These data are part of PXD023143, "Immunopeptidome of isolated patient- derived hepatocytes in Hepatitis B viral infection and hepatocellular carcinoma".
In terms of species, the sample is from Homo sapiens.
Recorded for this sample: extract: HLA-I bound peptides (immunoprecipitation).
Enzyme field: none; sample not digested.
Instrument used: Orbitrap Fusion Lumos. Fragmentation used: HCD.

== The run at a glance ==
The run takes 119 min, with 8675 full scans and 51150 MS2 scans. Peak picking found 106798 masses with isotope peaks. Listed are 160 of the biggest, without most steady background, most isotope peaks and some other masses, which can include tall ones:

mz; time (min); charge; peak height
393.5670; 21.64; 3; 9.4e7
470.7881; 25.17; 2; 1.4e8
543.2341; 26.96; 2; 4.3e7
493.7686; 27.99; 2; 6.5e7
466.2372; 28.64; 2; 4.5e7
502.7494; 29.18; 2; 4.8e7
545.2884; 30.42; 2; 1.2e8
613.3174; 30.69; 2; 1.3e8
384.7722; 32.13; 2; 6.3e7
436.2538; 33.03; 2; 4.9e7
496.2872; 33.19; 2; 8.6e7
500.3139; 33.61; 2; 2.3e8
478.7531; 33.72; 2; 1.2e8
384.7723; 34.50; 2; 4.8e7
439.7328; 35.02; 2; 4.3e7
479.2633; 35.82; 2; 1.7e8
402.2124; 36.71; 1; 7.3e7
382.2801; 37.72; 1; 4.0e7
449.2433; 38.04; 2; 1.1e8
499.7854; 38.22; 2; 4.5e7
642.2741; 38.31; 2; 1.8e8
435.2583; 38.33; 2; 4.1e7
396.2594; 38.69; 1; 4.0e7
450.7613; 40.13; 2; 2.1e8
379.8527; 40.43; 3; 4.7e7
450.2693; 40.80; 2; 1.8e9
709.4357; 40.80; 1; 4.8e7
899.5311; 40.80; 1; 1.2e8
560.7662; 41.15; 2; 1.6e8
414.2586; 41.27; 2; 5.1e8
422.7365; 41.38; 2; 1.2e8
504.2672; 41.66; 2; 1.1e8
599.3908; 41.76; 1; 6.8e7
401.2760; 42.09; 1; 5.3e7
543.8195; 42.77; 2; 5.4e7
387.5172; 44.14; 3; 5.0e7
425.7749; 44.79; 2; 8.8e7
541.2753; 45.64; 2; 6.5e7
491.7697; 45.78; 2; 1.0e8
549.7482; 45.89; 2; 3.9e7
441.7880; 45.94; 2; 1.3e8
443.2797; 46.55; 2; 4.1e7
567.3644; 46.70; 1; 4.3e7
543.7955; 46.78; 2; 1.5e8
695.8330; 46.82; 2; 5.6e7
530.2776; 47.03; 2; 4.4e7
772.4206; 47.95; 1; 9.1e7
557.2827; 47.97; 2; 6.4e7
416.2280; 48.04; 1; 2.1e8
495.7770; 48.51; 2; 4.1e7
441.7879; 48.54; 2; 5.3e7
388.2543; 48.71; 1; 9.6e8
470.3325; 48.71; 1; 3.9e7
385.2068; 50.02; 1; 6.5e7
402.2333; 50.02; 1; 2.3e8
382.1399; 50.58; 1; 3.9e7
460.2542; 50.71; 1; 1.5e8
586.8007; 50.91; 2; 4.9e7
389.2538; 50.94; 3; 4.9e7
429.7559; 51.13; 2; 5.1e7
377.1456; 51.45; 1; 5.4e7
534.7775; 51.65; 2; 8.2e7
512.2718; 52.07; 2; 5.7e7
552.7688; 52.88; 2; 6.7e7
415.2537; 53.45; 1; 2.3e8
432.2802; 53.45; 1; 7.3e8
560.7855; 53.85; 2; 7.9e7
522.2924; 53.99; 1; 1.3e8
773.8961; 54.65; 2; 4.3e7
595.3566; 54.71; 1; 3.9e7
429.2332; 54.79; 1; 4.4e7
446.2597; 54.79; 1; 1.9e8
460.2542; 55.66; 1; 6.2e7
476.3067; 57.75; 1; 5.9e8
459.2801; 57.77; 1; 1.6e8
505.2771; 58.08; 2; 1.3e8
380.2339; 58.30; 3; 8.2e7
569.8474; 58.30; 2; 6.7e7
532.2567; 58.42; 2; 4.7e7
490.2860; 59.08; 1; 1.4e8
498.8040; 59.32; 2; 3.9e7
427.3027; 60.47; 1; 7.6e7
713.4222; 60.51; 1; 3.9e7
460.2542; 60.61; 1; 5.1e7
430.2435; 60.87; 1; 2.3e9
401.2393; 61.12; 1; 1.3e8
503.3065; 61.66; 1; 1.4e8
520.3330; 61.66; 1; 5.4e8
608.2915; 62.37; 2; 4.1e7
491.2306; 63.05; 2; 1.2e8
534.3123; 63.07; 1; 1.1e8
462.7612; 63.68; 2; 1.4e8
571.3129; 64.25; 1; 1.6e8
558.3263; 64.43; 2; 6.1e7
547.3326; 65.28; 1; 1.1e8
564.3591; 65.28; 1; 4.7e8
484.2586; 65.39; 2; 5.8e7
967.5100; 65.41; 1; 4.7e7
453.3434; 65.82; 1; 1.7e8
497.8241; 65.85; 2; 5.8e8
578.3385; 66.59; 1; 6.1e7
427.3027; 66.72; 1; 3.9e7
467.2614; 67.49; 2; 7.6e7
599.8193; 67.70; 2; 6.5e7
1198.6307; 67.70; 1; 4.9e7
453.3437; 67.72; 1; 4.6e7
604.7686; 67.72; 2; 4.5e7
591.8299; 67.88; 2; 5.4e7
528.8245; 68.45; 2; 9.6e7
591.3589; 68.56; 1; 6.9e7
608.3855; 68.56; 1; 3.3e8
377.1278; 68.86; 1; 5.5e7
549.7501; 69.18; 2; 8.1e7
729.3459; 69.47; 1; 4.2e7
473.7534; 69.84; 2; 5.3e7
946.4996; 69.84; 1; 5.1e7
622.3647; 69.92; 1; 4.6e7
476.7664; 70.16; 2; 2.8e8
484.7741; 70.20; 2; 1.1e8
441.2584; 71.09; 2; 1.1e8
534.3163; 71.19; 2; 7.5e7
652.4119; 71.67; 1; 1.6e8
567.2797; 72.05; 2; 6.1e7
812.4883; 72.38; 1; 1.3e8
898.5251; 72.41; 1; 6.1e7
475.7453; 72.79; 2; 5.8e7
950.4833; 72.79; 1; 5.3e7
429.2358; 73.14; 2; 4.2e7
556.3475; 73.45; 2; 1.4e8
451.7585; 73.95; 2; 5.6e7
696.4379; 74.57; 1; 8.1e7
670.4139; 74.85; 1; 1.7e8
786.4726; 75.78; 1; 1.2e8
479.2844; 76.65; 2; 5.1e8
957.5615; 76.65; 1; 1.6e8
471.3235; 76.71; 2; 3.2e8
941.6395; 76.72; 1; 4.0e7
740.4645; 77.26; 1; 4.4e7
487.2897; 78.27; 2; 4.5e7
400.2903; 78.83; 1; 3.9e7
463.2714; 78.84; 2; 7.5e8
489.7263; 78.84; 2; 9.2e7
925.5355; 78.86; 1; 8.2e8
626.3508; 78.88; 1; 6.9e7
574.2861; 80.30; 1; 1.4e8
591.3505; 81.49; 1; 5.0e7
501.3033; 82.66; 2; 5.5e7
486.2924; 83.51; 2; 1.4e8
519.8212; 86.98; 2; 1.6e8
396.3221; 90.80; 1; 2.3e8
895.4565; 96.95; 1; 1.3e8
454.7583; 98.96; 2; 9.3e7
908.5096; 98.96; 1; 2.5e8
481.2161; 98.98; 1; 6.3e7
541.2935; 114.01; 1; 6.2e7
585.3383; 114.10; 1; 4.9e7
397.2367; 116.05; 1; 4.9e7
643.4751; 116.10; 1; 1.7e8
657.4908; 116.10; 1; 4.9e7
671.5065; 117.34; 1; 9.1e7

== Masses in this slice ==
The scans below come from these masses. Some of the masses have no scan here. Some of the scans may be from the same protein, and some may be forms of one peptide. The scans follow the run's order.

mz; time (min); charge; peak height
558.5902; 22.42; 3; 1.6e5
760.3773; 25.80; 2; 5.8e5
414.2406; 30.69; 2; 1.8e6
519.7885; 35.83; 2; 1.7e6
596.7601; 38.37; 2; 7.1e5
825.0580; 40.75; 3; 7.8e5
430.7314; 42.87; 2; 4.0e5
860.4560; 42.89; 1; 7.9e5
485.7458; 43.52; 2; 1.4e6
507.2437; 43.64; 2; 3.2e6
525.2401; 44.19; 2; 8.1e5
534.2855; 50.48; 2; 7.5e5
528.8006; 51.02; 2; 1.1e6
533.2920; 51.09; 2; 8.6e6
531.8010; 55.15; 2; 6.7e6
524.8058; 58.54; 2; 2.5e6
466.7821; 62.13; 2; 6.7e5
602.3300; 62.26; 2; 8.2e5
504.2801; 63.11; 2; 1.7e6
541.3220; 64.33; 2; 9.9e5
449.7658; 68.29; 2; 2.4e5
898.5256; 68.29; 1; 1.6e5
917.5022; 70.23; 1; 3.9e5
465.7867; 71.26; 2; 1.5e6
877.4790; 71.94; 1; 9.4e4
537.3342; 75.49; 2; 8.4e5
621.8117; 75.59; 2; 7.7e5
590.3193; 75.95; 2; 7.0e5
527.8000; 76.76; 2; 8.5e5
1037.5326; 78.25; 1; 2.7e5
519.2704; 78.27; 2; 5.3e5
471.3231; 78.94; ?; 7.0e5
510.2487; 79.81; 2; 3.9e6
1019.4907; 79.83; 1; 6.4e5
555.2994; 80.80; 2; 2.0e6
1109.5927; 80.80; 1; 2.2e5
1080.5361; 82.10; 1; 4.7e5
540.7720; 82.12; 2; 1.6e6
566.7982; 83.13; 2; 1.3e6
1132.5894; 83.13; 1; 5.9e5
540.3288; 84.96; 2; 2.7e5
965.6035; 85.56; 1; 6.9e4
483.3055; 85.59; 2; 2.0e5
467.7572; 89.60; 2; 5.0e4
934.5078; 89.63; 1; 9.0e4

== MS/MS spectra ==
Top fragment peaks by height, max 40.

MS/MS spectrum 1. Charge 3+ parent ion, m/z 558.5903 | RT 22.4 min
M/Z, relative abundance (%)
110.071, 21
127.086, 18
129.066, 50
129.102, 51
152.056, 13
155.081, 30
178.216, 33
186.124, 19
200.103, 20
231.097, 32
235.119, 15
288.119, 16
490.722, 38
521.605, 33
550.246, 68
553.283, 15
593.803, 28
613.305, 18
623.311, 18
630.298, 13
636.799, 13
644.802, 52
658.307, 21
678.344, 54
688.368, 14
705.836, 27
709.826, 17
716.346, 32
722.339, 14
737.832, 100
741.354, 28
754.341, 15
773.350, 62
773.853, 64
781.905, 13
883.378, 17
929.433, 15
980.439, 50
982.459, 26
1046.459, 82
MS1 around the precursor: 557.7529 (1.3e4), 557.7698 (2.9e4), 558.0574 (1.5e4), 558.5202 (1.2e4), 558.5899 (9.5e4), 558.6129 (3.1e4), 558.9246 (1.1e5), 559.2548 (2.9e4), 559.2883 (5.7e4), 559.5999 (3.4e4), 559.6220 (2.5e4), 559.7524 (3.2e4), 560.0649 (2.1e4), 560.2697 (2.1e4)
Likeliest peptide: no reliable match

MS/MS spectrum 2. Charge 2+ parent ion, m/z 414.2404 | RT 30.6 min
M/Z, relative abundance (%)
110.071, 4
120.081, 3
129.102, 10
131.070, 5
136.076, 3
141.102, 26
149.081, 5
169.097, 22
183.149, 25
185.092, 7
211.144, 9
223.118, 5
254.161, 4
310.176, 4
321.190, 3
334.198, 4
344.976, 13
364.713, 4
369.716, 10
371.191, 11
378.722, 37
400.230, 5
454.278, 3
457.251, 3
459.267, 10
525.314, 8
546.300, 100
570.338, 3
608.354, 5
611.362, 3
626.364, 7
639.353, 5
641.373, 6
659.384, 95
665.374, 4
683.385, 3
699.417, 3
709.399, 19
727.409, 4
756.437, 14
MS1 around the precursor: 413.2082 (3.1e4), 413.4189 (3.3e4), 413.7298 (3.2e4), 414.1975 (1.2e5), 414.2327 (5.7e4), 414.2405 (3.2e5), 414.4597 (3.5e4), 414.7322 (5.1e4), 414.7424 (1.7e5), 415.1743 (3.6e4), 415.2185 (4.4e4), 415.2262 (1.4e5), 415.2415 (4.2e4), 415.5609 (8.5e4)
Likeliest peptide: APLSARAAA
Match probability: 99%
Identified fragments:
- 141.102: a2
- 169.097: b2
- 183.149: internal-PL-CO
- 211.144: internal-PL
- 321.190: y7-H2O++
- 334.198: b7++
- 369.716: b8++
- 378.722: y8++
- 459.267: y5
- 525.314: internal-PLSAR
- 546.300: y6
- 641.373: y7-H2O
- 659.384: y7
- 756.437: y8

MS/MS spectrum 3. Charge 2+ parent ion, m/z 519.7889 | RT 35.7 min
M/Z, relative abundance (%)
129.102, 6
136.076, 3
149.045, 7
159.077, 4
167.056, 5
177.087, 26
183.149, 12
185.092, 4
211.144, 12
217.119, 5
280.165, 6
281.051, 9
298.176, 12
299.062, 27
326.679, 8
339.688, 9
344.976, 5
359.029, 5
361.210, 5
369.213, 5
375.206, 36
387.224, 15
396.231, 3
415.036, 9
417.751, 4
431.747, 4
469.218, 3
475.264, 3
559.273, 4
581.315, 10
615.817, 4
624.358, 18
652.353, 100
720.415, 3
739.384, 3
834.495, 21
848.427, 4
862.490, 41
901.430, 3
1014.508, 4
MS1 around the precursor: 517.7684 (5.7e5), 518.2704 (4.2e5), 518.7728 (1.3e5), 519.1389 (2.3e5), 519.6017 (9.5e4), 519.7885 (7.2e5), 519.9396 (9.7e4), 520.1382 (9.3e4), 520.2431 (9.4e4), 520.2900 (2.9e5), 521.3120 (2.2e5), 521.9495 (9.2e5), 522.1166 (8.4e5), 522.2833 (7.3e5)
Likeliest peptide: APRAAGGAPLSA
Match probability: 99%
Identified fragments:
- 159.077: y2-H2O
- 177.087: y2
- 183.149: internal-PL-CO
- 211.144: internal-PL
- 280.165: internal-PLS-H2O
- 298.176: internal-PLS
- 326.679: b8++
- 369.213: y4-H2O
- 375.206: b9++
- 387.224: y4
- 396.231: b4
- 431.747: b10++
- 475.264: b11++
- 581.315: b7
- 624.358: a8
- 652.353: b8
- 834.495: a10
- 862.490: b10

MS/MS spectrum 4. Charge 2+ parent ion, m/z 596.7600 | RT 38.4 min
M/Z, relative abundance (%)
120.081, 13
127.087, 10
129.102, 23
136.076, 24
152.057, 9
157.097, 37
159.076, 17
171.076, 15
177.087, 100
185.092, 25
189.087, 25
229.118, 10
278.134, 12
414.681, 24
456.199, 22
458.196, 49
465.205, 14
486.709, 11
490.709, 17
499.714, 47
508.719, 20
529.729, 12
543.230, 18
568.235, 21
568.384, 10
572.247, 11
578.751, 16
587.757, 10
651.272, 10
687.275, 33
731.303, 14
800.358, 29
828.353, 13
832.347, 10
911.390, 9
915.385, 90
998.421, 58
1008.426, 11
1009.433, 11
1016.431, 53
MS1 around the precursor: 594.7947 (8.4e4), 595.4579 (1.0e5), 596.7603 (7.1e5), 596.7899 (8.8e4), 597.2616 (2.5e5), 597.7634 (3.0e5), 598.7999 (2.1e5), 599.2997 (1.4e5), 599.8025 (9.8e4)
Likeliest peptide: SPYSHDLDTSA
Match probability: 99%
Identified fragments:
- 136.076: Y immonium
- 157.097: a2
- 159.076: y2-H2O
- 171.076: internal-TS-H2O
- 177.087: y2
- 185.092: b2
- 189.087: internal-TS
- 229.118: internal-DL
- 278.134: y3
- 458.196: b8++
- 499.714: b9-H2O++
- 508.719: b9++
- 543.230: b10-H2O++
- 572.247: b5
- 587.757: precursor-H2O++
- 687.275: b6
- 800.358: b7
- 915.385: b8
- 998.421: b9-H2O
- 1008.426: y9
- 1009.433: y9 isotope
- 1016.431: b9

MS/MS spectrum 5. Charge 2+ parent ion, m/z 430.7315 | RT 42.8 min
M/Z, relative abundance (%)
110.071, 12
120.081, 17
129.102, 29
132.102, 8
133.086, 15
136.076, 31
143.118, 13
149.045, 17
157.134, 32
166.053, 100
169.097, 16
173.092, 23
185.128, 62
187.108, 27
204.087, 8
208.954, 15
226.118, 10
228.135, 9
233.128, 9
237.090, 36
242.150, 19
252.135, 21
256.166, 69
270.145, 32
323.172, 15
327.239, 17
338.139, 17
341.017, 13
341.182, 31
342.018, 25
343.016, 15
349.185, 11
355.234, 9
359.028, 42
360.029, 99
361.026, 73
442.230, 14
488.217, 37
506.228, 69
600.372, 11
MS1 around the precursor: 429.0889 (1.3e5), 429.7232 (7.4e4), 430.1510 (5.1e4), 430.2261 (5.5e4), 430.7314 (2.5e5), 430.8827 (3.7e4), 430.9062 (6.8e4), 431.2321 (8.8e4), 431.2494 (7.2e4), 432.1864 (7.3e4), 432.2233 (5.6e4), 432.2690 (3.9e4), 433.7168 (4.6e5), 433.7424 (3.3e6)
Likeliest peptide: IAAVPATAM(ox)
Match probability: 99%
Identified fragments:
- 157.134: a2
- 166.053: y1
- 173.092: y2-CH4SO
- 185.128: b2
- 237.090: y2
- 242.150: internal-AAV
- 252.135: internal-PAT-H2O
- 256.166: b3
- 270.145: internal-PAT
- 327.239: a4
- 338.139: y3
- 341.182: internal-PATA
- 355.234: b4
- 442.230: y5-CH4SO
- 488.217: y5-H2O
- 506.228: y5

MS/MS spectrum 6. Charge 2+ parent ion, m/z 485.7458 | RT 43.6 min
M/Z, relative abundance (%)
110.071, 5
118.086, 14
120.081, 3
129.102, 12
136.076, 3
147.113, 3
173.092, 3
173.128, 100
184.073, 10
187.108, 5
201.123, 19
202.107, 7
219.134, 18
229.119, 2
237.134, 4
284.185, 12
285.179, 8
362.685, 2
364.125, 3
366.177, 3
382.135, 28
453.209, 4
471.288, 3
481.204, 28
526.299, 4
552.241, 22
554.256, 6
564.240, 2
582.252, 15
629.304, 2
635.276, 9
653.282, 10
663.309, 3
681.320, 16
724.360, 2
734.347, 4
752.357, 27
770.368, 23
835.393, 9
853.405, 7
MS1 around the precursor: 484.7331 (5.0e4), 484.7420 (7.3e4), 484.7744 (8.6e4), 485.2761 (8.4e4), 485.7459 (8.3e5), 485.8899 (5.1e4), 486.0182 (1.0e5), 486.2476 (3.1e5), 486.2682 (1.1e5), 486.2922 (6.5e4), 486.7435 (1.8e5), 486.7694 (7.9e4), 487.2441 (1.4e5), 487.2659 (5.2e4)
Likeliest peptide: SLDEHVATV
Match probability: 99%
Identified fragments:
- 110.071: H immonium
- 118.086: y1
- 173.092: internal-AT
- 173.128: a2
- 201.123: b2
- 219.134: y2
- 229.119: internal-LD
- 237.134: internal-HV
- 364.125: internal-DEH-H2O
- 366.177: internal-EHV
- 382.135: internal-DEH
- 481.204: internal-DEHV
- 526.299: y5
- 554.256: a5
- 564.240: b5-H2O
- 582.252: b5
- 663.309: b6-H2O
- 681.320: b6
- 724.360: a7
- 734.347: b7-H2O
- 752.357: b7
- 770.368: y7
- 835.393: b8-H2O
- 853.405: b8

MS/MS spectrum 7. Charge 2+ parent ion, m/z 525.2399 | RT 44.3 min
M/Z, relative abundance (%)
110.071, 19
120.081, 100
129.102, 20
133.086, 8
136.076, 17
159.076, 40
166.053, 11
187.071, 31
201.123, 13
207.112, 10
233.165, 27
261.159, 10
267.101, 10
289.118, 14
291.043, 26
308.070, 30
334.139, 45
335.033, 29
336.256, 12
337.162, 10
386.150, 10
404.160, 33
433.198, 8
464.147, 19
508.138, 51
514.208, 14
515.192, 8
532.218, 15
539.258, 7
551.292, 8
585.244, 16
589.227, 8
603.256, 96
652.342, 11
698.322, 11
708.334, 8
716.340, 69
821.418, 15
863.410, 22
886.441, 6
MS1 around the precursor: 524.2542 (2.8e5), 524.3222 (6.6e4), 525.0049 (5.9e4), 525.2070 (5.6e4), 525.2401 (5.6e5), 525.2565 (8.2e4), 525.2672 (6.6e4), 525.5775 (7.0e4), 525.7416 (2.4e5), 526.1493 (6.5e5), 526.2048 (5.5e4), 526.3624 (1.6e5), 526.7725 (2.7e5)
Likeliest peptide: DAFLAQHTM(ox)
Match probability: 99%
Identified fragments:
- 110.071: H immonium
- 120.081: F immonium
- 159.076: a2
- 166.053: y1
- 187.071: b2
- 233.165: internal-FL-CO
- 261.159: internal-FL
- 267.101: y2
- 334.139: b3
- 337.162: internal-AQH
- 386.150: y3-H2O
- 404.160: y3
- 514.208: y4-H2O
- 515.192: y4-NH3
- 532.218: y4
- 539.258: y5-CH4SO
- 585.244: y5-H2O
- 603.256: y5
- 652.342: y6-CH4SO
- 698.322: y6-H2O
- 716.340: y6
- 863.410: y7

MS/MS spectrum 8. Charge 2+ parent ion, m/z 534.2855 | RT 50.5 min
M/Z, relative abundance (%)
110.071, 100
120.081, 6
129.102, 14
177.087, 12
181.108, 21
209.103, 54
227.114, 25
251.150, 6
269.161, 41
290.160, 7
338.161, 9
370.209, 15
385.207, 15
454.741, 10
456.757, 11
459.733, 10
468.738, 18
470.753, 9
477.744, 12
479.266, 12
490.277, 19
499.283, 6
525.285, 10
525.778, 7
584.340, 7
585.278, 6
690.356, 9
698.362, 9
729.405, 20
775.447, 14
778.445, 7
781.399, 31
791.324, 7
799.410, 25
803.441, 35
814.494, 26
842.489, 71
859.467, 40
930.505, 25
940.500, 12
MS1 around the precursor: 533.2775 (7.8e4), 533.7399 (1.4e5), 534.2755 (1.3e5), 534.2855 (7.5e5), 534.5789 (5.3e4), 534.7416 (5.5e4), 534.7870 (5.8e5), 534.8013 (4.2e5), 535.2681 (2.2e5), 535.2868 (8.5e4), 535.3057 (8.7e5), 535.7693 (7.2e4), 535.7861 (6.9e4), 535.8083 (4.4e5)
Likeliest peptide: HAFQTLTHI
Match probability: 99%
Identified fragments:
- 110.071: H immonium
- 120.081: F immonium
- 181.108: a2
- 209.103: b2
- 251.150: y2-H2O
- 269.161: y2
- 338.161: b3-H2O
- 370.209: y3
- 459.733: b8-H2O++
- 468.738: b8++
- 525.285: precursor-H2O++
- 584.340: y5
- 585.278: b5
- 698.362: b6
- 781.399: b7-H2O
- 799.410: b7
- 859.467: y7
- 930.505: y8

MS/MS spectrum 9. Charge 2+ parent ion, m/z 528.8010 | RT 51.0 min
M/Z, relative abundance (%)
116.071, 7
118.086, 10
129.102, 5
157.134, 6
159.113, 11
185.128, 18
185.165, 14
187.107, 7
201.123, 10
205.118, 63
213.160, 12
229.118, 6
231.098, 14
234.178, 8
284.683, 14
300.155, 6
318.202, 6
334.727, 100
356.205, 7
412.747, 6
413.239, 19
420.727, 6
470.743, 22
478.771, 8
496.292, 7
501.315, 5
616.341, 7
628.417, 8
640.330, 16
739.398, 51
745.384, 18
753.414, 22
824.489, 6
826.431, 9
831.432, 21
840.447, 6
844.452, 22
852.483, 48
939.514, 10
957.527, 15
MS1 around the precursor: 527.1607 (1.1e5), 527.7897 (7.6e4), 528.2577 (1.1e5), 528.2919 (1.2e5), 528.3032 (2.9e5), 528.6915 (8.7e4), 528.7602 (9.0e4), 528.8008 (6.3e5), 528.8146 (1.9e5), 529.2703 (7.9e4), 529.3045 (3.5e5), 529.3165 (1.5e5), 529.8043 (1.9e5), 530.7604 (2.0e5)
Likeliest peptide: VPKEEGVISV
Match probability: 99%
Identified fragments:
- 118.086: y1
- 187.107: y2-H2O
- 205.118: y2
- 318.202: y3
- 640.330: b6
- 739.398: b7
- 824.489: a8
- 852.483: b8
- 939.514: b9
- 957.527: y9

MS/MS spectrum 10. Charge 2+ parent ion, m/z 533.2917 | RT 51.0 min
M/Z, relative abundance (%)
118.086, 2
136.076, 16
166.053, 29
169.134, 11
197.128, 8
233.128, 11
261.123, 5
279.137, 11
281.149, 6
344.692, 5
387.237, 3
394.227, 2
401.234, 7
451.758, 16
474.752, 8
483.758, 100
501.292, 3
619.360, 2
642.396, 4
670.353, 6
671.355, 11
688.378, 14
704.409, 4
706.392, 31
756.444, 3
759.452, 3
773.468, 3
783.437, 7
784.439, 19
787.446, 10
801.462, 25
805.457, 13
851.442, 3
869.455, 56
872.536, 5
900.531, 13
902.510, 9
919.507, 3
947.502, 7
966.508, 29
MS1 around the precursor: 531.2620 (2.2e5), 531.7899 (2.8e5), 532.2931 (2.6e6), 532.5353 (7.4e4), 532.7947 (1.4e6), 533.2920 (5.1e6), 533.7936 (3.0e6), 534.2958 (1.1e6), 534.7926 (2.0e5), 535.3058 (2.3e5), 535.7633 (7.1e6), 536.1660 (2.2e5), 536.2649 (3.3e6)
Likeliest peptide: VPYSRALIM(ox)
Match probability: 99%
Identified fragments:
- 136.076: Y immonium
- 166.053: y1
- 169.134: a2
- 197.128: b2
- 233.128: internal-PY-CO
- 261.123: internal-PY
- 279.137: y2
- 344.692: y6-H2O++
- 394.227: b7++
- 451.758: y8-CH4SO++
- 474.752: y8-H2O++
- 483.758: y8++
- 501.292: precursor-CH4SO++
- 619.360: y5
- 642.396: y6-CH4SO
- 688.378: y6-H2O
- 706.392: y6
- 759.452: a7
- 787.446: b7
- 805.457: y7-CH4SO
- 851.442: y7-H2O
- 869.455: y7
- 872.536: a8
- 900.531: b8
- 902.510: y8-CH4SO
- 966.508: y8

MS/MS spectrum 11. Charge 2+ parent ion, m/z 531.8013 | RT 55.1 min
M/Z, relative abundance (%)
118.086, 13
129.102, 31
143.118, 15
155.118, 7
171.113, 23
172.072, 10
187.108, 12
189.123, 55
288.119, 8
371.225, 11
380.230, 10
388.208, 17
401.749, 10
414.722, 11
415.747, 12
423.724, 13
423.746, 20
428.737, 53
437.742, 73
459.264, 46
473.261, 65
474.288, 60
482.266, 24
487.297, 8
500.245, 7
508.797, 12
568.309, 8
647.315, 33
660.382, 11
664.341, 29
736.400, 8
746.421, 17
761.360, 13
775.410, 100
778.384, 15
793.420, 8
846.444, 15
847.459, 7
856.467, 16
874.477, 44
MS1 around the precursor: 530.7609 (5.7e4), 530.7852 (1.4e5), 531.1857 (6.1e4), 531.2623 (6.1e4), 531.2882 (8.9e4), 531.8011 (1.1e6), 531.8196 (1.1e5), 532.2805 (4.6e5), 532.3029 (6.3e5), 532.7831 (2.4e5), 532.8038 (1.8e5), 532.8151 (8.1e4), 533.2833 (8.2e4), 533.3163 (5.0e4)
Likeliest peptide: DVREFKVAV
Match probability: 99%
Identified fragments:
- 118.086: y1
- 171.113: y2-H2O
- 187.108: a2
- 189.123: y2
- 388.208: b6++
- 415.747: y7-H2O++
- 428.737: b7-H2O++
- 437.742: b7++
- 473.261: b8++
- 474.288: y8++
- 500.245: b4
- 647.315: b5
- 775.410: b6
- 856.467: b7-H2O
- 874.477: b7

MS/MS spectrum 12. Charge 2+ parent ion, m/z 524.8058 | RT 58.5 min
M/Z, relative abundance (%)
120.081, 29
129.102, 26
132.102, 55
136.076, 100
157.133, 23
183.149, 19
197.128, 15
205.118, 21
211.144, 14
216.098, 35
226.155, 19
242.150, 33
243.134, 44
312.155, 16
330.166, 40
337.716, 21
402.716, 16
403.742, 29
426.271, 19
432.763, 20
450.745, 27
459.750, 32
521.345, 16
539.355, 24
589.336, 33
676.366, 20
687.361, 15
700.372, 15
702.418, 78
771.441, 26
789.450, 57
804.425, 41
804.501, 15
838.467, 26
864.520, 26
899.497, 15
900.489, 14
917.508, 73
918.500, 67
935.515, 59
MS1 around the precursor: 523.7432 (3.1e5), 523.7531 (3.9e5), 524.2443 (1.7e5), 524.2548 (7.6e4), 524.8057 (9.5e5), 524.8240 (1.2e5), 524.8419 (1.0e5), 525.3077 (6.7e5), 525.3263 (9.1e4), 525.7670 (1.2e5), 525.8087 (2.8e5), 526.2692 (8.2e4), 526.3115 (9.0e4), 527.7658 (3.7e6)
Likeliest peptide: LPKSIYSQI
Match probability: 99%
Identified fragments:
- 132.102: y1
- 136.076: Y immonium
- 183.149: a2
- 211.144: b2
- 216.098: internal-SQ
- 226.155: internal-PK
- 242.150: y2-H2O
- 243.134: y2-NH3
- 330.166: y3-NH3
- 426.271: b4
- 450.745: b8-NH3++
- 459.750: y8-NH3++
- 521.345: b5-H2O
- 539.355: b5
- 589.336: internal-PKSIY
- 676.366: internal-PKSIYS
- 702.418: b6
- 771.441: b7-H2O
- 789.450: b7
- 838.467: y7
- 899.497: b8-H2O
- 900.489: b8-NH3
- 917.508: b8
- 918.500: y8-NH3
- 935.515: y8

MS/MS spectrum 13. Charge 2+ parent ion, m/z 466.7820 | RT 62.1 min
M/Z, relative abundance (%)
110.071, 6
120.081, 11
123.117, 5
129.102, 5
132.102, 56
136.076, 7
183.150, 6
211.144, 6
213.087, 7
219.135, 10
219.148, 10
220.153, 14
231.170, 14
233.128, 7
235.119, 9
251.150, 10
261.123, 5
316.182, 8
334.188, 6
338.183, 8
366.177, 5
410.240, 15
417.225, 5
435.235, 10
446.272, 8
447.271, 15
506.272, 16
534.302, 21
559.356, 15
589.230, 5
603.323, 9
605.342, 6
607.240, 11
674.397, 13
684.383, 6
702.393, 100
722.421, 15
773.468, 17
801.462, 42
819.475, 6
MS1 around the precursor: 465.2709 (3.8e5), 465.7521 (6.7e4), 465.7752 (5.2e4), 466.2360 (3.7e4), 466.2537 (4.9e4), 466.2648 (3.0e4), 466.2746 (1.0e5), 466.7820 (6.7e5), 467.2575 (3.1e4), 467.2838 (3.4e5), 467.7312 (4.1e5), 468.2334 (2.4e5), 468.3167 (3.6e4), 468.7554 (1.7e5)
Likeliest peptide: VPHLSPAVI
Match probability: 99%
Identified fragments:
- 110.071: H immonium
- 132.102: y1
- 231.170: y2
- 235.119: internal-PH
- 251.150: internal-HL
- 316.182: b6++
- 334.188: b3
- 338.183: internal-HLS
- 435.235: internal-PHLS
- 447.271: b4
- 534.302: b5
- 603.323: internal-PHLSPA
- 674.397: a7
- 684.383: b7-H2O
- 702.393: b7
- 773.468: a8
- 801.462: b8

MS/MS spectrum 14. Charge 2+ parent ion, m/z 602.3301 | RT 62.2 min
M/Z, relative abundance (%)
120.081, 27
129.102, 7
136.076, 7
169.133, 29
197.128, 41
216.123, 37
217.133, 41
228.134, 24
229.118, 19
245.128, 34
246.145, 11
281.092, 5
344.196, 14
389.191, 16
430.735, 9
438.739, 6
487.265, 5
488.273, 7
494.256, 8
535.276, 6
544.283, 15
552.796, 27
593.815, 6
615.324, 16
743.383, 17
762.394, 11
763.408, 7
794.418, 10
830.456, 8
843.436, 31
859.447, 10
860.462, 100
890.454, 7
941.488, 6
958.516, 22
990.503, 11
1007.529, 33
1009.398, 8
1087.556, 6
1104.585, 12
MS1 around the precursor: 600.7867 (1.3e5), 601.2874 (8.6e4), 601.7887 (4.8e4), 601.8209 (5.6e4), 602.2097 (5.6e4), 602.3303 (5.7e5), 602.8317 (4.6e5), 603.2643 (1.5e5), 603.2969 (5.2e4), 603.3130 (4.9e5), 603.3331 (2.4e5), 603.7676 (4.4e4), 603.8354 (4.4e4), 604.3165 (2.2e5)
Likeliest peptide: VPFPKNFQQV
Match probability: 99%
Identified fragments:
- 120.081: F immonium
- 169.133: a2
- 197.128: b2
- 217.133: internal-PF-CO
- 228.134: y2-H2O
- 229.118: y2-NH3
- 245.128: internal-PF
- 246.145: y2
- 344.196: b3
- 430.735: y7++
- 487.265: internal-FPKN
- 535.276: b9-NH3++
- 544.283: y9-NH3++
- 552.796: y9++
- 593.815: precursor-NH3++
- 615.324: internal-PKNFQ
- 743.383: internal-PKNFQQ
- 763.408: y6
- 830.456: b7
- 843.436: y7-NH3
- 860.462: y7
- 941.488: b8-NH3
- 958.516: b8
- 990.503: y8-NH3
- 1007.529: y8
- 1087.556: y9-NH3
- 1104.585: y9

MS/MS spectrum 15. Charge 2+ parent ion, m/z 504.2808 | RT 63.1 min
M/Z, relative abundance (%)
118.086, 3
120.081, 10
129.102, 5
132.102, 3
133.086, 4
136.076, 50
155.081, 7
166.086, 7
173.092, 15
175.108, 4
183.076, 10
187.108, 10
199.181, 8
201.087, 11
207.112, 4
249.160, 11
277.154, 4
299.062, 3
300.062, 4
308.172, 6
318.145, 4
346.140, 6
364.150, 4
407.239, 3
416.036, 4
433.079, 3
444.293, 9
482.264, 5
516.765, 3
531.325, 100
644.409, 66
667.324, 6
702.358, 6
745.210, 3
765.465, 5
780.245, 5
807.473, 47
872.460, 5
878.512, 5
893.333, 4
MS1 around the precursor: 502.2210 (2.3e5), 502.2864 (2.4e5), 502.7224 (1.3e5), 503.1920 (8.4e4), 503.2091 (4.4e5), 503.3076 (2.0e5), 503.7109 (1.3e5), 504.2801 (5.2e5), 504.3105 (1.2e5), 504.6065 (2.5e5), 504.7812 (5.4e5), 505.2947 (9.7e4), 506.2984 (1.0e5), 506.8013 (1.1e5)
Likeliest peptide: EAYLSRLGV
Match probability: 99%
Identified fragments:
- 118.086: y1
- 136.076: Y immonium
- 173.092: a2
- 175.108: y2
- 183.076: b2-H2O
- 201.087: b2
- 249.160: internal-YL-CO
- 277.154: internal-YL
- 346.140: b3-H2O
- 364.150: b3
- 444.293: y4
- 531.325: y5
- 644.409: y6
- 702.358: b6-H2O
- 807.473: y7
- 872.460: b8-H2O
- 878.512: y8

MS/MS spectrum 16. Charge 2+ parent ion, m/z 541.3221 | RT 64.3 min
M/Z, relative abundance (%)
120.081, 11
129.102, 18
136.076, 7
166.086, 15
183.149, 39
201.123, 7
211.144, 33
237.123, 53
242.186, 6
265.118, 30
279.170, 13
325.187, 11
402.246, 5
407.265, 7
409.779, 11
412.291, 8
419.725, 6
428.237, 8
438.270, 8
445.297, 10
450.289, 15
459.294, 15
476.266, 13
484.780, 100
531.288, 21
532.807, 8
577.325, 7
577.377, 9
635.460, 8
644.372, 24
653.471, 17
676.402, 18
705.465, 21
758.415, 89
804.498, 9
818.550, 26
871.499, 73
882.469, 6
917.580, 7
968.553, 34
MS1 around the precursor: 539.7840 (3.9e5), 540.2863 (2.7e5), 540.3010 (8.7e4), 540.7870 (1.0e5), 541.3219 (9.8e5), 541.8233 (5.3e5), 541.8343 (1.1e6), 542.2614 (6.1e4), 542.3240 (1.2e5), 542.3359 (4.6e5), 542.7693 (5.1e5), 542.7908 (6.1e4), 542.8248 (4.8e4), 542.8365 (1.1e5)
Likeliest peptide: LPLNIERNI
Match probability: 99%
Identified fragments:
- 183.149: a2
- 211.144: b2
- 325.187: internal-PLN
- 402.246: y3
- 438.270: b4
- 476.266: y8-NH3++
- 484.780: y8++
- 531.288: y4
- 532.807: precursor-NH3++
- 644.372: y5
- 758.415: y6
- 871.499: y7
- 968.553: y8
Looks chimeric with: TYLKAVKLF [z=2] - y1 166.086, b2 265.118, y2 279.170, y3 407.265, b6 676.402, y6 705.465, b7 804.498, y7 818.550, b8 917.580

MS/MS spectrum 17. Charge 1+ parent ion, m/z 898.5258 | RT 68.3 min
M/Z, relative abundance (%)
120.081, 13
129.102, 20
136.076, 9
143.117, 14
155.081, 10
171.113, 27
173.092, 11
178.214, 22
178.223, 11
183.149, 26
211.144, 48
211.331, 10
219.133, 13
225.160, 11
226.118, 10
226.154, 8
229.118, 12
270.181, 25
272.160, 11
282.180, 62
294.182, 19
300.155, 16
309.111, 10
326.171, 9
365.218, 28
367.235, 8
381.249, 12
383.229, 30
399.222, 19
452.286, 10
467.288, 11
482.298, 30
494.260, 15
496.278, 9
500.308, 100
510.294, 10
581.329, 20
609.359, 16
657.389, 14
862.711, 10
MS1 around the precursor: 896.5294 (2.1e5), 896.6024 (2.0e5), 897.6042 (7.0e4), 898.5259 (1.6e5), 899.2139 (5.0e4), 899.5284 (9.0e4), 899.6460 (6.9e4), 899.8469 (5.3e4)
Likeliest peptide: VAVEPLATV
Match probability: 95%
Identified fragments:
- 143.117: a2
- 171.113: b2
- 219.133: y2
- 270.181: b3
- 272.160: y3-H2O
- 282.180: internal-PLA
- 300.155: internal-AVE
- 326.171: internal-VEP
- 383.229: internal-PLAT
- 399.222: b4
- 482.298: y5-H2O
- 496.278: b5
- 500.308: y5
- 609.359: b6

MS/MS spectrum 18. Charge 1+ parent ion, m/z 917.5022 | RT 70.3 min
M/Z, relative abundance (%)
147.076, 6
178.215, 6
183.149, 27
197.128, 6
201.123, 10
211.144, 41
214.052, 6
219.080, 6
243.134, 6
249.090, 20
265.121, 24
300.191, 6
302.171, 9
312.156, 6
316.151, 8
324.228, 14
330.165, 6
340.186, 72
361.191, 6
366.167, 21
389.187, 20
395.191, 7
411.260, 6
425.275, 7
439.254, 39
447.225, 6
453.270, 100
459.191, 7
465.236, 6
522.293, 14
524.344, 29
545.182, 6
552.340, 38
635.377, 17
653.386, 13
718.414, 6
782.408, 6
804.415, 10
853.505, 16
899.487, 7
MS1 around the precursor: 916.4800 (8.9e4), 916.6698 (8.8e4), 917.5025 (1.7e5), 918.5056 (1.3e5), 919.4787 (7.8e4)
Likeliest peptide: LPIEVTM(ox)V
Match probability: 99%
Identified fragments:
- 183.149: a2
- 201.123: y2-CH4SO
- 211.144: b2
- 243.134: internal-IE
- 249.090: internal-TM(ox)
- 265.121: y2
- 302.171: y3-CH4SO
- 312.156: internal-EVT-H2O
- 324.228: b3
- 330.165: internal-EVT
- 340.186: internal-PIE
- 366.167: y3
- 425.275: a4
- 439.254: internal-PIEV
- 447.225: y4-H2O
- 453.270: b4
- 465.236: y4
- 524.344: a5
- 552.340: b5
- 635.377: b6-H2O
- 653.386: b6
- 782.408: b7-H2O
- 804.415: y7
- 853.505: precursor-CH4SO
- 899.487: precursor-H2O

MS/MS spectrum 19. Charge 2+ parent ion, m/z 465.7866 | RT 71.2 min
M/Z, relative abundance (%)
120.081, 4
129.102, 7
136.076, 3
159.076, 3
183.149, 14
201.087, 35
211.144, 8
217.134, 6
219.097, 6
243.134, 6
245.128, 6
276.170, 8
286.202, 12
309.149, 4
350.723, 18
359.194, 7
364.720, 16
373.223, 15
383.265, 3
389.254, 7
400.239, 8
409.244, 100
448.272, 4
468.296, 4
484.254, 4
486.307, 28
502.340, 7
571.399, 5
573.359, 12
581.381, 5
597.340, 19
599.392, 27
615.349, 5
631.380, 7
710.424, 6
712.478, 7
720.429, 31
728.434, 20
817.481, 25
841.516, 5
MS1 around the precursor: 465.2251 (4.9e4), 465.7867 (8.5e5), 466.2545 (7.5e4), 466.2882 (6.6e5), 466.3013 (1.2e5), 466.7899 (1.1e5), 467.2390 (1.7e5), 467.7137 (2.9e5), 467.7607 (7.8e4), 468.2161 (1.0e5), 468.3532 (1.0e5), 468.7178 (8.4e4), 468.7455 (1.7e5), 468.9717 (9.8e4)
Likeliest peptide: LPFKIIEA
Match probability: 99%
Identified fragments:
- 120.081: F immonium
- 183.149: a2
- 201.087: y2-H2O
- 211.144: b2
- 217.134: internal-PF-CO
- 219.097: y2
- 243.134: internal-IE
- 245.128: internal-PF
- 276.170: internal-FK
- 373.223: internal-PFK
- 389.254: internal-FKI
- 400.239: y7-H2O++
- 409.244: y7++
- 468.296: b4-H2O
- 486.307: b4
- 502.340: internal-FKII
- 571.399: a5
- 573.359: y5
- 581.381: b5-H2O
- 599.392: b5
- 712.478: b6
- 720.429: y6
- 728.434: internal-PFKIIE
- 817.481: y7
- 841.516: b7

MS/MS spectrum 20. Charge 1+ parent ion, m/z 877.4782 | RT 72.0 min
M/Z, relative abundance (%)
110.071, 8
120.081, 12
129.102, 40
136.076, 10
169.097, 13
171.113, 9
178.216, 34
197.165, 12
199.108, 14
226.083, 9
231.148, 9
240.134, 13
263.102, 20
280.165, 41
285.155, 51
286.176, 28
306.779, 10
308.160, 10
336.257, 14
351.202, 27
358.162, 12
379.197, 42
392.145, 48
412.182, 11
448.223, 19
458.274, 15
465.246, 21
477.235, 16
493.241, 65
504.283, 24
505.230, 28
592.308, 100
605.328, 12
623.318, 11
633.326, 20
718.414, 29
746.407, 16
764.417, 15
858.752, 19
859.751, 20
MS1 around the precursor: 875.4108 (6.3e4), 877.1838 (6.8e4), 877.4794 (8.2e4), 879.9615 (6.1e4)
Likeliest peptide: (pyro)-QPVANVPAV
Match probability: 90%
Identified fragments:
- 171.113: y2-H2O
- 280.165: a3
- 285.155: internal-VAN
- 286.176: y3
- 308.160: b3
- 351.202: a4
- 379.197: b4
- 465.246: a5
- 493.241: b5
- 592.308: b6

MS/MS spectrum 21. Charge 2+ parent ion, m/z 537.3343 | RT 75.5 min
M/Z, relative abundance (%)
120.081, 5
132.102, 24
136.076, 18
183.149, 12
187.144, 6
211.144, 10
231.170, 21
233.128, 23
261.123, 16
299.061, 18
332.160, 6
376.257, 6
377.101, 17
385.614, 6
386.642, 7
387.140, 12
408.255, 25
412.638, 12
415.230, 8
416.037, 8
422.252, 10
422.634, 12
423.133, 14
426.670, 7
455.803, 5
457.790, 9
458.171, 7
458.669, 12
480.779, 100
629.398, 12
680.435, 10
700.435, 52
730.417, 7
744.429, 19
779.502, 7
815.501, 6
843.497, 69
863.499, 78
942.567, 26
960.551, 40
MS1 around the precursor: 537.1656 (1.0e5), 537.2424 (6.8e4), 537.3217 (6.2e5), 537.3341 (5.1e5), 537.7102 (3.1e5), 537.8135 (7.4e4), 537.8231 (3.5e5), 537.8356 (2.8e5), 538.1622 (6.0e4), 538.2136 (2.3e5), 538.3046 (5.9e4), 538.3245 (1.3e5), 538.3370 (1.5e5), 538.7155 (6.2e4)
Likeliest peptide: YPLKEIVVI
Match probability: 99%
Identified fragments:
- 132.102: y1
- 136.076: Y immonium
- 231.170: y2
- 233.128: a2
- 261.123: b2
- 422.252: b7++
- 455.803: y8++
- 680.435: internal-PLKEIV
- 744.429: b6
- 815.501: a7
- 843.497: b7
- 942.567: b8

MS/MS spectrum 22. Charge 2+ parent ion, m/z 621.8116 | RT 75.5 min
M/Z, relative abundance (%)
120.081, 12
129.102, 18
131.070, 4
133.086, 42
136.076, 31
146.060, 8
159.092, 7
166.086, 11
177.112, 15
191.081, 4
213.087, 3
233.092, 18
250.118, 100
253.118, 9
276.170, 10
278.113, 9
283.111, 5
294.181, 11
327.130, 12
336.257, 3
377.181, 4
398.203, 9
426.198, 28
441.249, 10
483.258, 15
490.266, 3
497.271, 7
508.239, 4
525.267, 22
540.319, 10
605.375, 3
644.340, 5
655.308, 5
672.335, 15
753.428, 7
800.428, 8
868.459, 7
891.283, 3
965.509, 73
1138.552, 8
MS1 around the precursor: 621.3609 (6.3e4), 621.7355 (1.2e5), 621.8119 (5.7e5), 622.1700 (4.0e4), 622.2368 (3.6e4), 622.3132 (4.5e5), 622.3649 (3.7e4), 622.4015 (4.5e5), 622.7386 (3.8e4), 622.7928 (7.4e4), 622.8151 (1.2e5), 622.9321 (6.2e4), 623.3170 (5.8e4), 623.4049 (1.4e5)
Likeliest peptide: NYPDNVVFKF
Match probability: 99%
Identified fragments:
- 120.081: F immonium
- 136.076: Y immonium
- 166.086: y1
- 213.087: internal-PD
- 250.118: a2
- 276.170: y2-H2O
- 278.113: b2
- 294.181: y2
- 327.130: internal-PDN
- 426.198: internal-PDNV
- 441.249: y3
- 483.258: y8++
- 525.267: internal-PDNVV
- 540.319: y4
- 672.335: internal-PDNVVF
- 753.428: y6
- 868.459: y7
- 965.509: y8

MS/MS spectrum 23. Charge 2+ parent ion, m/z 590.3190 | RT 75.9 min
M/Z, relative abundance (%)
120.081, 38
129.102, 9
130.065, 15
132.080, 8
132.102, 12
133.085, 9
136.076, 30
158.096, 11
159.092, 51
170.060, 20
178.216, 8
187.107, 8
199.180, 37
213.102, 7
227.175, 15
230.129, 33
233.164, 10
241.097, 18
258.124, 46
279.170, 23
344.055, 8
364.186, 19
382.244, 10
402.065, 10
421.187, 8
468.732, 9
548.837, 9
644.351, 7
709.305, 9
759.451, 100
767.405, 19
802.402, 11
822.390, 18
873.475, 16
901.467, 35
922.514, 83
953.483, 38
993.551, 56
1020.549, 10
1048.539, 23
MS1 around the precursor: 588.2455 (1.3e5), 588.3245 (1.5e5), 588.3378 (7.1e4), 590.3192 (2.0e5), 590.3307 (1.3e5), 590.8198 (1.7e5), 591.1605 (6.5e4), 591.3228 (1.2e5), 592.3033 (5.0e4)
Likeliest peptide: WAYPRQVFI
Match probability: 99%
Identified fragments:
- 120.081: F immonium
- 132.102: y1
- 136.076: Y immonium
- 159.092: W immonium
- 230.129: a2
- 258.124: b2
- 279.170: y2
- 421.187: b3
- 759.451: y6
- 802.402: b6
- 873.475: a7
- 901.467: b7
- 922.514: y7
- 993.551: y8
- 1048.539: b8

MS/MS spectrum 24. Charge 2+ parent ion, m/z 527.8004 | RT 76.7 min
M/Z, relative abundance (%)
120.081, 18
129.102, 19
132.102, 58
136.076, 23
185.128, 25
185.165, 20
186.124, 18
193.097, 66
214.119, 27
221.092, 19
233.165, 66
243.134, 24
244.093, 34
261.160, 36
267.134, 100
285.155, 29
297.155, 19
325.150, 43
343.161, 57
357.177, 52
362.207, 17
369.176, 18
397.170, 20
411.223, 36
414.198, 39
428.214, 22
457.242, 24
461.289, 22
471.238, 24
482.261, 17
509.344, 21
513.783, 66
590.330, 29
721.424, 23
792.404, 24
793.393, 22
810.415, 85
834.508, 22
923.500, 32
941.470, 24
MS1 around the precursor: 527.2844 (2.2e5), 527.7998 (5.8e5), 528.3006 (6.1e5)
Likeliest peptide: GYIKFSNLI
Match probability: 99%
Identified fragments:
- 120.081: F immonium
- 132.102: y1
- 136.076: Y immonium
- 193.097: a2
- 221.092: b2
- 721.424: y6
- 792.404: b7-H2O
- 793.393: b7-NH3
- 810.415: b7
- 834.508: y7
- 923.500: b8

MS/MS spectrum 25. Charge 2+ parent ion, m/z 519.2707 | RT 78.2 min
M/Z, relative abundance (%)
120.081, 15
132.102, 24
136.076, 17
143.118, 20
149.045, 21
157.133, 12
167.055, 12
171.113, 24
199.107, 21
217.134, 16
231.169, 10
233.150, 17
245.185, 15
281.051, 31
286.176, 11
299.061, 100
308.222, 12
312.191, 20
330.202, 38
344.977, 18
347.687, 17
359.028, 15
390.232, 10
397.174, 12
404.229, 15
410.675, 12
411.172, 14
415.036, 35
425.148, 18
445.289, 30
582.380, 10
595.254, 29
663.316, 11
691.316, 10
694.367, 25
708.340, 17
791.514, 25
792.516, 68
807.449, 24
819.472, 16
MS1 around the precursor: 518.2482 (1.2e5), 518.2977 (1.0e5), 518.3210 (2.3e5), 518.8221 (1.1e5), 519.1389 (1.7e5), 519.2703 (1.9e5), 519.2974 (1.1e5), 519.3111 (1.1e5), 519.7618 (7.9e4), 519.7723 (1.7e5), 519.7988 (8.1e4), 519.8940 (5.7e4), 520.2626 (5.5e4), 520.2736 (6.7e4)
Likeliest peptide: AVM(ox)NYLPTL
Match probability: 99%
Identified fragments:
- 132.102: y1
- 136.076: Y immonium
- 143.118: a2
- 171.113: b2
- 233.150: y2
- 312.191: y3-H2O
- 330.202: y3
- 425.148: internal-M(ox)NY
- 595.254: b5
- 691.316: b6-NH3
- 708.340: b6

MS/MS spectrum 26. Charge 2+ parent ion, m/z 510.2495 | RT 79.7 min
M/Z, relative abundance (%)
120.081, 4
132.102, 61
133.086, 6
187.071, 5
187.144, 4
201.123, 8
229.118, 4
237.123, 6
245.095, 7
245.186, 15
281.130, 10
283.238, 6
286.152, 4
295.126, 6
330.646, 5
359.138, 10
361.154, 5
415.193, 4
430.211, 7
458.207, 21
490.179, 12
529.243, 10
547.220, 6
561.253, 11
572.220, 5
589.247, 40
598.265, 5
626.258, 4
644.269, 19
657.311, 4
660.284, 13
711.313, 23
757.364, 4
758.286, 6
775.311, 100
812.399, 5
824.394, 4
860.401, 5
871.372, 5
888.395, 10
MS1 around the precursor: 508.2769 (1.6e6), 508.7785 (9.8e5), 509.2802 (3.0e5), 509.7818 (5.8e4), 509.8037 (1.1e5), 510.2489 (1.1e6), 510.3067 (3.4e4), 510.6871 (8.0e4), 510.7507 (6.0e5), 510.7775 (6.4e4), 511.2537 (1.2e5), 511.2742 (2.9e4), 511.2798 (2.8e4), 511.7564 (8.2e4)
Likeliest peptide: M(ox)PMNVADLI
Match probability: 95%
Identified fragments:
- 132.102: y1
- 187.071: internal-AD
- 201.123: internal-DL-CO
- 229.118: internal-DL
- 245.095: b2
- 245.186: y2
- 490.179: b4
- 561.253: a5
- 572.220: b5-NH3
- 589.247: b5
- 660.284: b6
- 711.313: b7-CH4SO
- 758.286: b7-NH3
- 775.311: b7
- 824.394: b8-CH4SO
- 860.401: a8
- 871.372: b8-NH3
- 888.395: b8

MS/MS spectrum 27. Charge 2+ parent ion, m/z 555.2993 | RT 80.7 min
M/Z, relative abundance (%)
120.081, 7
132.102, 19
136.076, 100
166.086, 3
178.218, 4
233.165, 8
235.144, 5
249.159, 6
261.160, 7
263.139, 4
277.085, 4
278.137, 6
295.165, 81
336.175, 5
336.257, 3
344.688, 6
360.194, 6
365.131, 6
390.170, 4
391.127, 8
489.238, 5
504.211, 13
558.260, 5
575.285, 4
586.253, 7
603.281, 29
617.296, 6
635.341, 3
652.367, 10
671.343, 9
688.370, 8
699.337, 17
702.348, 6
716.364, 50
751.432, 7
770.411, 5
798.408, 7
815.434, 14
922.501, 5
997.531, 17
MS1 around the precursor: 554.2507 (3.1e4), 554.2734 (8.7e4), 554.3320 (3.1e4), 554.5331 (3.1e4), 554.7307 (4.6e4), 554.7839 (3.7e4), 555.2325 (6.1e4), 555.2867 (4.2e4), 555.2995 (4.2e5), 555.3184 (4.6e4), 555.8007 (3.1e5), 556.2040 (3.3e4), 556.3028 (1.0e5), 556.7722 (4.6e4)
Likeliest peptide: VLM(ox)ENIVYL
Match probability: 99%
Identified fragments:
- 132.102: y1
- 136.076: Y immonium
- 235.144: internal-VY-CO
- 263.139: internal-VY
- 277.085: internal-M(ox)E
- 295.165: y2
- 360.194: b3
- 390.170: internal-LM(ox)E
- 391.127: internal-M(ox)EN
- 489.238: b4
- 504.211: internal-LM(ox)EN
- 575.285: a5
- 586.253: b5-NH3
- 603.281: b5
- 652.367: b6-CH4SO
- 688.370: a6
- 699.337: b6-NH3
- 716.364: b6
- 751.432: b7-CH4SO
- 798.408: b7-NH3
- 815.434: b7

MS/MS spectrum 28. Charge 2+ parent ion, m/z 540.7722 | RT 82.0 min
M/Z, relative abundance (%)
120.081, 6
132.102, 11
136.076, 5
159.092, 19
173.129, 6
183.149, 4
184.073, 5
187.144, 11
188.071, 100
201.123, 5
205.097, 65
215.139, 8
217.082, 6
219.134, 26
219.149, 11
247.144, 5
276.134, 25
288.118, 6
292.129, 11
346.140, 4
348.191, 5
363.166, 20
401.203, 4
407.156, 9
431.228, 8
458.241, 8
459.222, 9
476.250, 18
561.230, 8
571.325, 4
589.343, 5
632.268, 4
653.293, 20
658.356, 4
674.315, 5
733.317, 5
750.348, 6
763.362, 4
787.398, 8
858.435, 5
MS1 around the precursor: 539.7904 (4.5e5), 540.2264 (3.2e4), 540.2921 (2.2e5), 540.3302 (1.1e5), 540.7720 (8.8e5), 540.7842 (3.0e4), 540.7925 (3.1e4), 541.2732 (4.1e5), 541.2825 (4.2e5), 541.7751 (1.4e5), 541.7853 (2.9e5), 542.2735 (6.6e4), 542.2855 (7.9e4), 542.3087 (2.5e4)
Likeliest peptide: QYAIISEAW
Match probability: 99%
Identified fragments:
- 136.076: Y immonium
- 159.092: W immonium
- 173.129: internal-IS-CO
- 201.123: internal-IS
- 205.097: y1
- 217.082: internal-SE
- 276.134: y2
- 288.118: internal-SEA
- 292.129: b2
- 346.140: b3-NH3
- 348.191: internal-YAI
- 363.166: b3
- 401.203: internal-ISEA
- 458.241: b4-H2O
- 459.222: b4-NH3
- 476.250: b4
- 571.325: b5-H2O
- 658.356: b6-H2O
- 787.398: b7-H2O
- 858.435: b8-H2O

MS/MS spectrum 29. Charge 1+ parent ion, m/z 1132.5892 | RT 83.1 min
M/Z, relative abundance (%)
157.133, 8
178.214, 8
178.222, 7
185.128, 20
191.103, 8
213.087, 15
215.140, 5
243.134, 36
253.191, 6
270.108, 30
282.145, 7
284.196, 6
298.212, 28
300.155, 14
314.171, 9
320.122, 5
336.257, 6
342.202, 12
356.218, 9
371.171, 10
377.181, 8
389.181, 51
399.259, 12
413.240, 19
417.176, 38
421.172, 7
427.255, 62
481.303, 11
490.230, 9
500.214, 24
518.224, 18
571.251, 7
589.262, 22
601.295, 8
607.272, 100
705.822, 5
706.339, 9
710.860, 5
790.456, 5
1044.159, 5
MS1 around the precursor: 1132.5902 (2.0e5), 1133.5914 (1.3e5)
Likeliest peptide: ALIEVPDGFTA
Match probability: 99%
Identified fragments:
- 157.133: a2
- 185.128: b2
- 191.103: y2
- 270.108: internal-PDG
- 298.212: b3
- 320.122: internal-DGF
- 342.202: internal-IEV
- 356.218: internal-LIE
- 377.181: y4-H2O
- 399.259: a4
- 417.176: internal-PDGF
- 421.172: internal-DGFT
- 427.255: b4
- 518.224: internal-PDGFT
- 589.262: y6-H2O
- 607.272: y6
- 706.339: y7

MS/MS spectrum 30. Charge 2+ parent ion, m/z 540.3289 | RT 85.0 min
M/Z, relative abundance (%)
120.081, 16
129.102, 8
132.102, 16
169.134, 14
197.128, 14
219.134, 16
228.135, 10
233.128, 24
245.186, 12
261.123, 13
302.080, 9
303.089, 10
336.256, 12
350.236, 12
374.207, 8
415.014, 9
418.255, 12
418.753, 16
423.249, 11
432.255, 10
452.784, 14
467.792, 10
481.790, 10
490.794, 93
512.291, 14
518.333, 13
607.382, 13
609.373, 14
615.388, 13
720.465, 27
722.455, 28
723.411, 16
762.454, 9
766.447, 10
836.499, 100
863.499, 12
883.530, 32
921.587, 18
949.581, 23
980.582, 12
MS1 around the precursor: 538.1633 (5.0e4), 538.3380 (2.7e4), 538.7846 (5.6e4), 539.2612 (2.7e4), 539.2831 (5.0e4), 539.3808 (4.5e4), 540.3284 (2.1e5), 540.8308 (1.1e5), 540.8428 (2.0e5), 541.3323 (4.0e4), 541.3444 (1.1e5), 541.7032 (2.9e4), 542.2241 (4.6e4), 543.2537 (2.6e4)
Likeliest peptide: VPYLKIFTV
Match probability: 99%
Identified fragments:
- 120.081: F immonium
- 169.134: a2
- 197.128: b2
- 219.134: y2
- 374.207: internal-PYL
- 481.790: b8++
- 490.794: y8++
- 518.333: internal-YLKI
- 607.382: y5
- 615.388: internal-PYLKI
- 720.465: y6
- 762.454: internal-PYLKIF
- 883.530: y7
- 980.582: y8
Looks chimeric with: LPREILNLI [z=2] - y1 132.102, y2 245.186, b5 609.373, b6 722.455, b7 836.499, b8 949.581

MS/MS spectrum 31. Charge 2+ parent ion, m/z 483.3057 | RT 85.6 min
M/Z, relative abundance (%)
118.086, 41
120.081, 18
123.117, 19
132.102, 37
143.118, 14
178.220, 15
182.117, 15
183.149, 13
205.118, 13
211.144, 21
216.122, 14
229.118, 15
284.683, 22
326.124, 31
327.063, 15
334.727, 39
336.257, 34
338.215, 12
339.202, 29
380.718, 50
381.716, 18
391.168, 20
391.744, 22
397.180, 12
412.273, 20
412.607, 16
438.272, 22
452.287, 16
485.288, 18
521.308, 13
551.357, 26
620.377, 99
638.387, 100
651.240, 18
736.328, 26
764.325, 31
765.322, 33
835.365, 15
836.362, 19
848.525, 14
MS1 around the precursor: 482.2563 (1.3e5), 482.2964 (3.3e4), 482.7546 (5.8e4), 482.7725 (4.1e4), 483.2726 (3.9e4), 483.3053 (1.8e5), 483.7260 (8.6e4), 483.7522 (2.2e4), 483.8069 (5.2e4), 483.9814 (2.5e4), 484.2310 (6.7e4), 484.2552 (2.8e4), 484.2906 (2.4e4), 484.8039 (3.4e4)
Likeliest peptide: LPQLVSPIV
Match probability: 98%
Identified fragments:
- 118.086: y1
- 183.149: a2
- 211.144: b2
- 339.202: b3
- 438.272: internal-PQLV
- 452.287: b4
- 551.357: b5
- 620.377: b6-H2O
- 638.387: b6
- 848.525: b8

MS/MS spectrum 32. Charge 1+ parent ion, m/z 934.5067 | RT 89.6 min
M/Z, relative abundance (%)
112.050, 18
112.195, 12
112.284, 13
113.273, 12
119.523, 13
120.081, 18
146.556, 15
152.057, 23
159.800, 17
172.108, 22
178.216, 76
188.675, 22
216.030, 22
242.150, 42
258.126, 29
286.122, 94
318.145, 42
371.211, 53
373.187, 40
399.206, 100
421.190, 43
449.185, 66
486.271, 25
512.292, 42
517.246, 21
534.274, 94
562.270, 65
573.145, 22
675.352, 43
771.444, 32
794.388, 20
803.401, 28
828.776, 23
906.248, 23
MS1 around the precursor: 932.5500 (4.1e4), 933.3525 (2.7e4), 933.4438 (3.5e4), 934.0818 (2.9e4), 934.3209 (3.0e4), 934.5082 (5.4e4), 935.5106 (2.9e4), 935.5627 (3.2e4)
Likeliest peptide: YPGMILQI
Match probability: 95%
Identified fragments:
- 242.150: y2-H2O
- 286.122: internal-PGM
- 318.145: b3
- 399.206: internal-PGMI
- 421.190: a4
- 449.185: b4
- 486.271: internal-MILQ
- 512.292: internal-PGMIL
- 534.274: a5
- 562.270: b5
- 675.352: b6
- 771.444: y7

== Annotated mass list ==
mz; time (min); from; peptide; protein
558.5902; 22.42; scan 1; no label; -
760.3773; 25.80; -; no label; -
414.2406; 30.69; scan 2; APLSARAAA; PLXND1
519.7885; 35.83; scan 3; APRAAGGAPLSA; PLXND1
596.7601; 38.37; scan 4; SPYSHDLDTSA; PLD3
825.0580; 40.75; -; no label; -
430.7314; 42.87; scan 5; IAAVPATAM(ox); FASN
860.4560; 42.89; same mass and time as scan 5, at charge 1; IAAVPATAM(ox); FASN
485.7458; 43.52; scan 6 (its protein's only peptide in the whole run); SLDEHVATV; TMEM132E (rests on one peptide)
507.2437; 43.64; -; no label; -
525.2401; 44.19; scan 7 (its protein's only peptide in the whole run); DAFLAQHTM(ox); TCIRG1 (rests on one peptide)
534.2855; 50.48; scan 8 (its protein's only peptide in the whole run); HAFQTLTHI; UGGT1 (rests on one peptide)
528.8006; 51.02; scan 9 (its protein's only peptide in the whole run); VPKEEGVISV; WDFY2 (rests on one peptide)
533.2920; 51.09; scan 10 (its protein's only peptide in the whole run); VPYSRALIM(ox); TMEM86A (rests on one peptide)
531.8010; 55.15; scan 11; DVREFKVAV; LGALS8
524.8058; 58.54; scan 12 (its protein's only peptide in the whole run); LPKSIYSQI; DCAF13 (rests on one peptide)
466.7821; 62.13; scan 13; VPHLSPAVI; MPDZ
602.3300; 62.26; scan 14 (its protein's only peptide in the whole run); VPFPKNFQQV; MOB3C (rests on one peptide)
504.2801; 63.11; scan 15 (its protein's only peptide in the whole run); EAYLSRLGV; UMPS (rests on one peptide)
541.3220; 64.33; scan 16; LPLNIERNI; EXOC2
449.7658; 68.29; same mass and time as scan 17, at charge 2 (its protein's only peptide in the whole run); VAVEPLATV; PLD2 (rests on one peptide)
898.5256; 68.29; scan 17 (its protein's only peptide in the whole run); VAVEPLATV; PLD2 (rests on one peptide)
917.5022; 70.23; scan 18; LPIEVTM(ox)V; MPDZ
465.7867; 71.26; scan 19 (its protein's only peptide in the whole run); LPFKIIEA; FFAR2 (rests on one peptide)
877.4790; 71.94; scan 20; (pyro)-QPVANVPAV; WNK1
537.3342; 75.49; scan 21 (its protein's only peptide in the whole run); YPLKEIVVI; IARS1 (rests on one peptide)
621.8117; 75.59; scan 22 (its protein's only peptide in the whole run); NYPDNVVFKF; PC (rests on one peptide)
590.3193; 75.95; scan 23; WAYPRQVFI; IBTK
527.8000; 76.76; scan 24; GYIKFSNLI; STAB2
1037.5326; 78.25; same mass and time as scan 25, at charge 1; AVM(ox)NYLPTL; PLD3
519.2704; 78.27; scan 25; AVM(ox)NYLPTL; PLD3
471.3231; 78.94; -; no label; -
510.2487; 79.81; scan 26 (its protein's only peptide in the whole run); M(ox)PMNVADLI; EIF4A2 (or a close relative) (rests on one peptide)
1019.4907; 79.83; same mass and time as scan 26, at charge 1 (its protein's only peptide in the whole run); M(ox)PMNVADLI; EIF4A2 (or a close relative) (rests on one peptide)
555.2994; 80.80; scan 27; VLM(ox)ENIVYL; LARS1
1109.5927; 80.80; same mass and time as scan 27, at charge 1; VLM(ox)ENIVYL; LARS1
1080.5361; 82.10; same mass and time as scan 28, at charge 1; QYAIISEAW; CRYL1
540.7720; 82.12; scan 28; QYAIISEAW; CRYL1
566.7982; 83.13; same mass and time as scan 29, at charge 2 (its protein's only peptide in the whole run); ALIEVPDGFTA; RNPEP (rests on one peptide)
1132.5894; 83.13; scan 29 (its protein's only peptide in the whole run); ALIEVPDGFTA; RNPEP (rests on one peptide)
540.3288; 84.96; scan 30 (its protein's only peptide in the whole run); VPYLKIFTV; DUSP11 (rests on one peptide)
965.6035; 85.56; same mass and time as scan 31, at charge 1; LPQLVSPIV; MPDZ
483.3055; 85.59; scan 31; LPQLVSPIV; MPDZ
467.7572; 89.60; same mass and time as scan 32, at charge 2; YPGMILQI; PLXND1
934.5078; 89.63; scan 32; YPGMILQI; PLXND1

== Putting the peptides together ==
- Scans 2, 3 and 32: 3 peptides of Plexin-D1 (PLXND1, Q9Y4D7). These scans cover residues 2-17 and 616-623 of its 1925 residues.
- Scans 4 and 25: 2 peptides of 5'-3' exonuclease PLD3 (PLD3, Q8IV08). These scans cover residues 325-333 and 470-480 of its 490 residues.
- Scans 13, 18 and 31: 3 peptides of Multiple PDZ domain protein (MPDZ, O75970). These scans cover residues 77-85, 225-233 and 622-629 of its 2070 residues.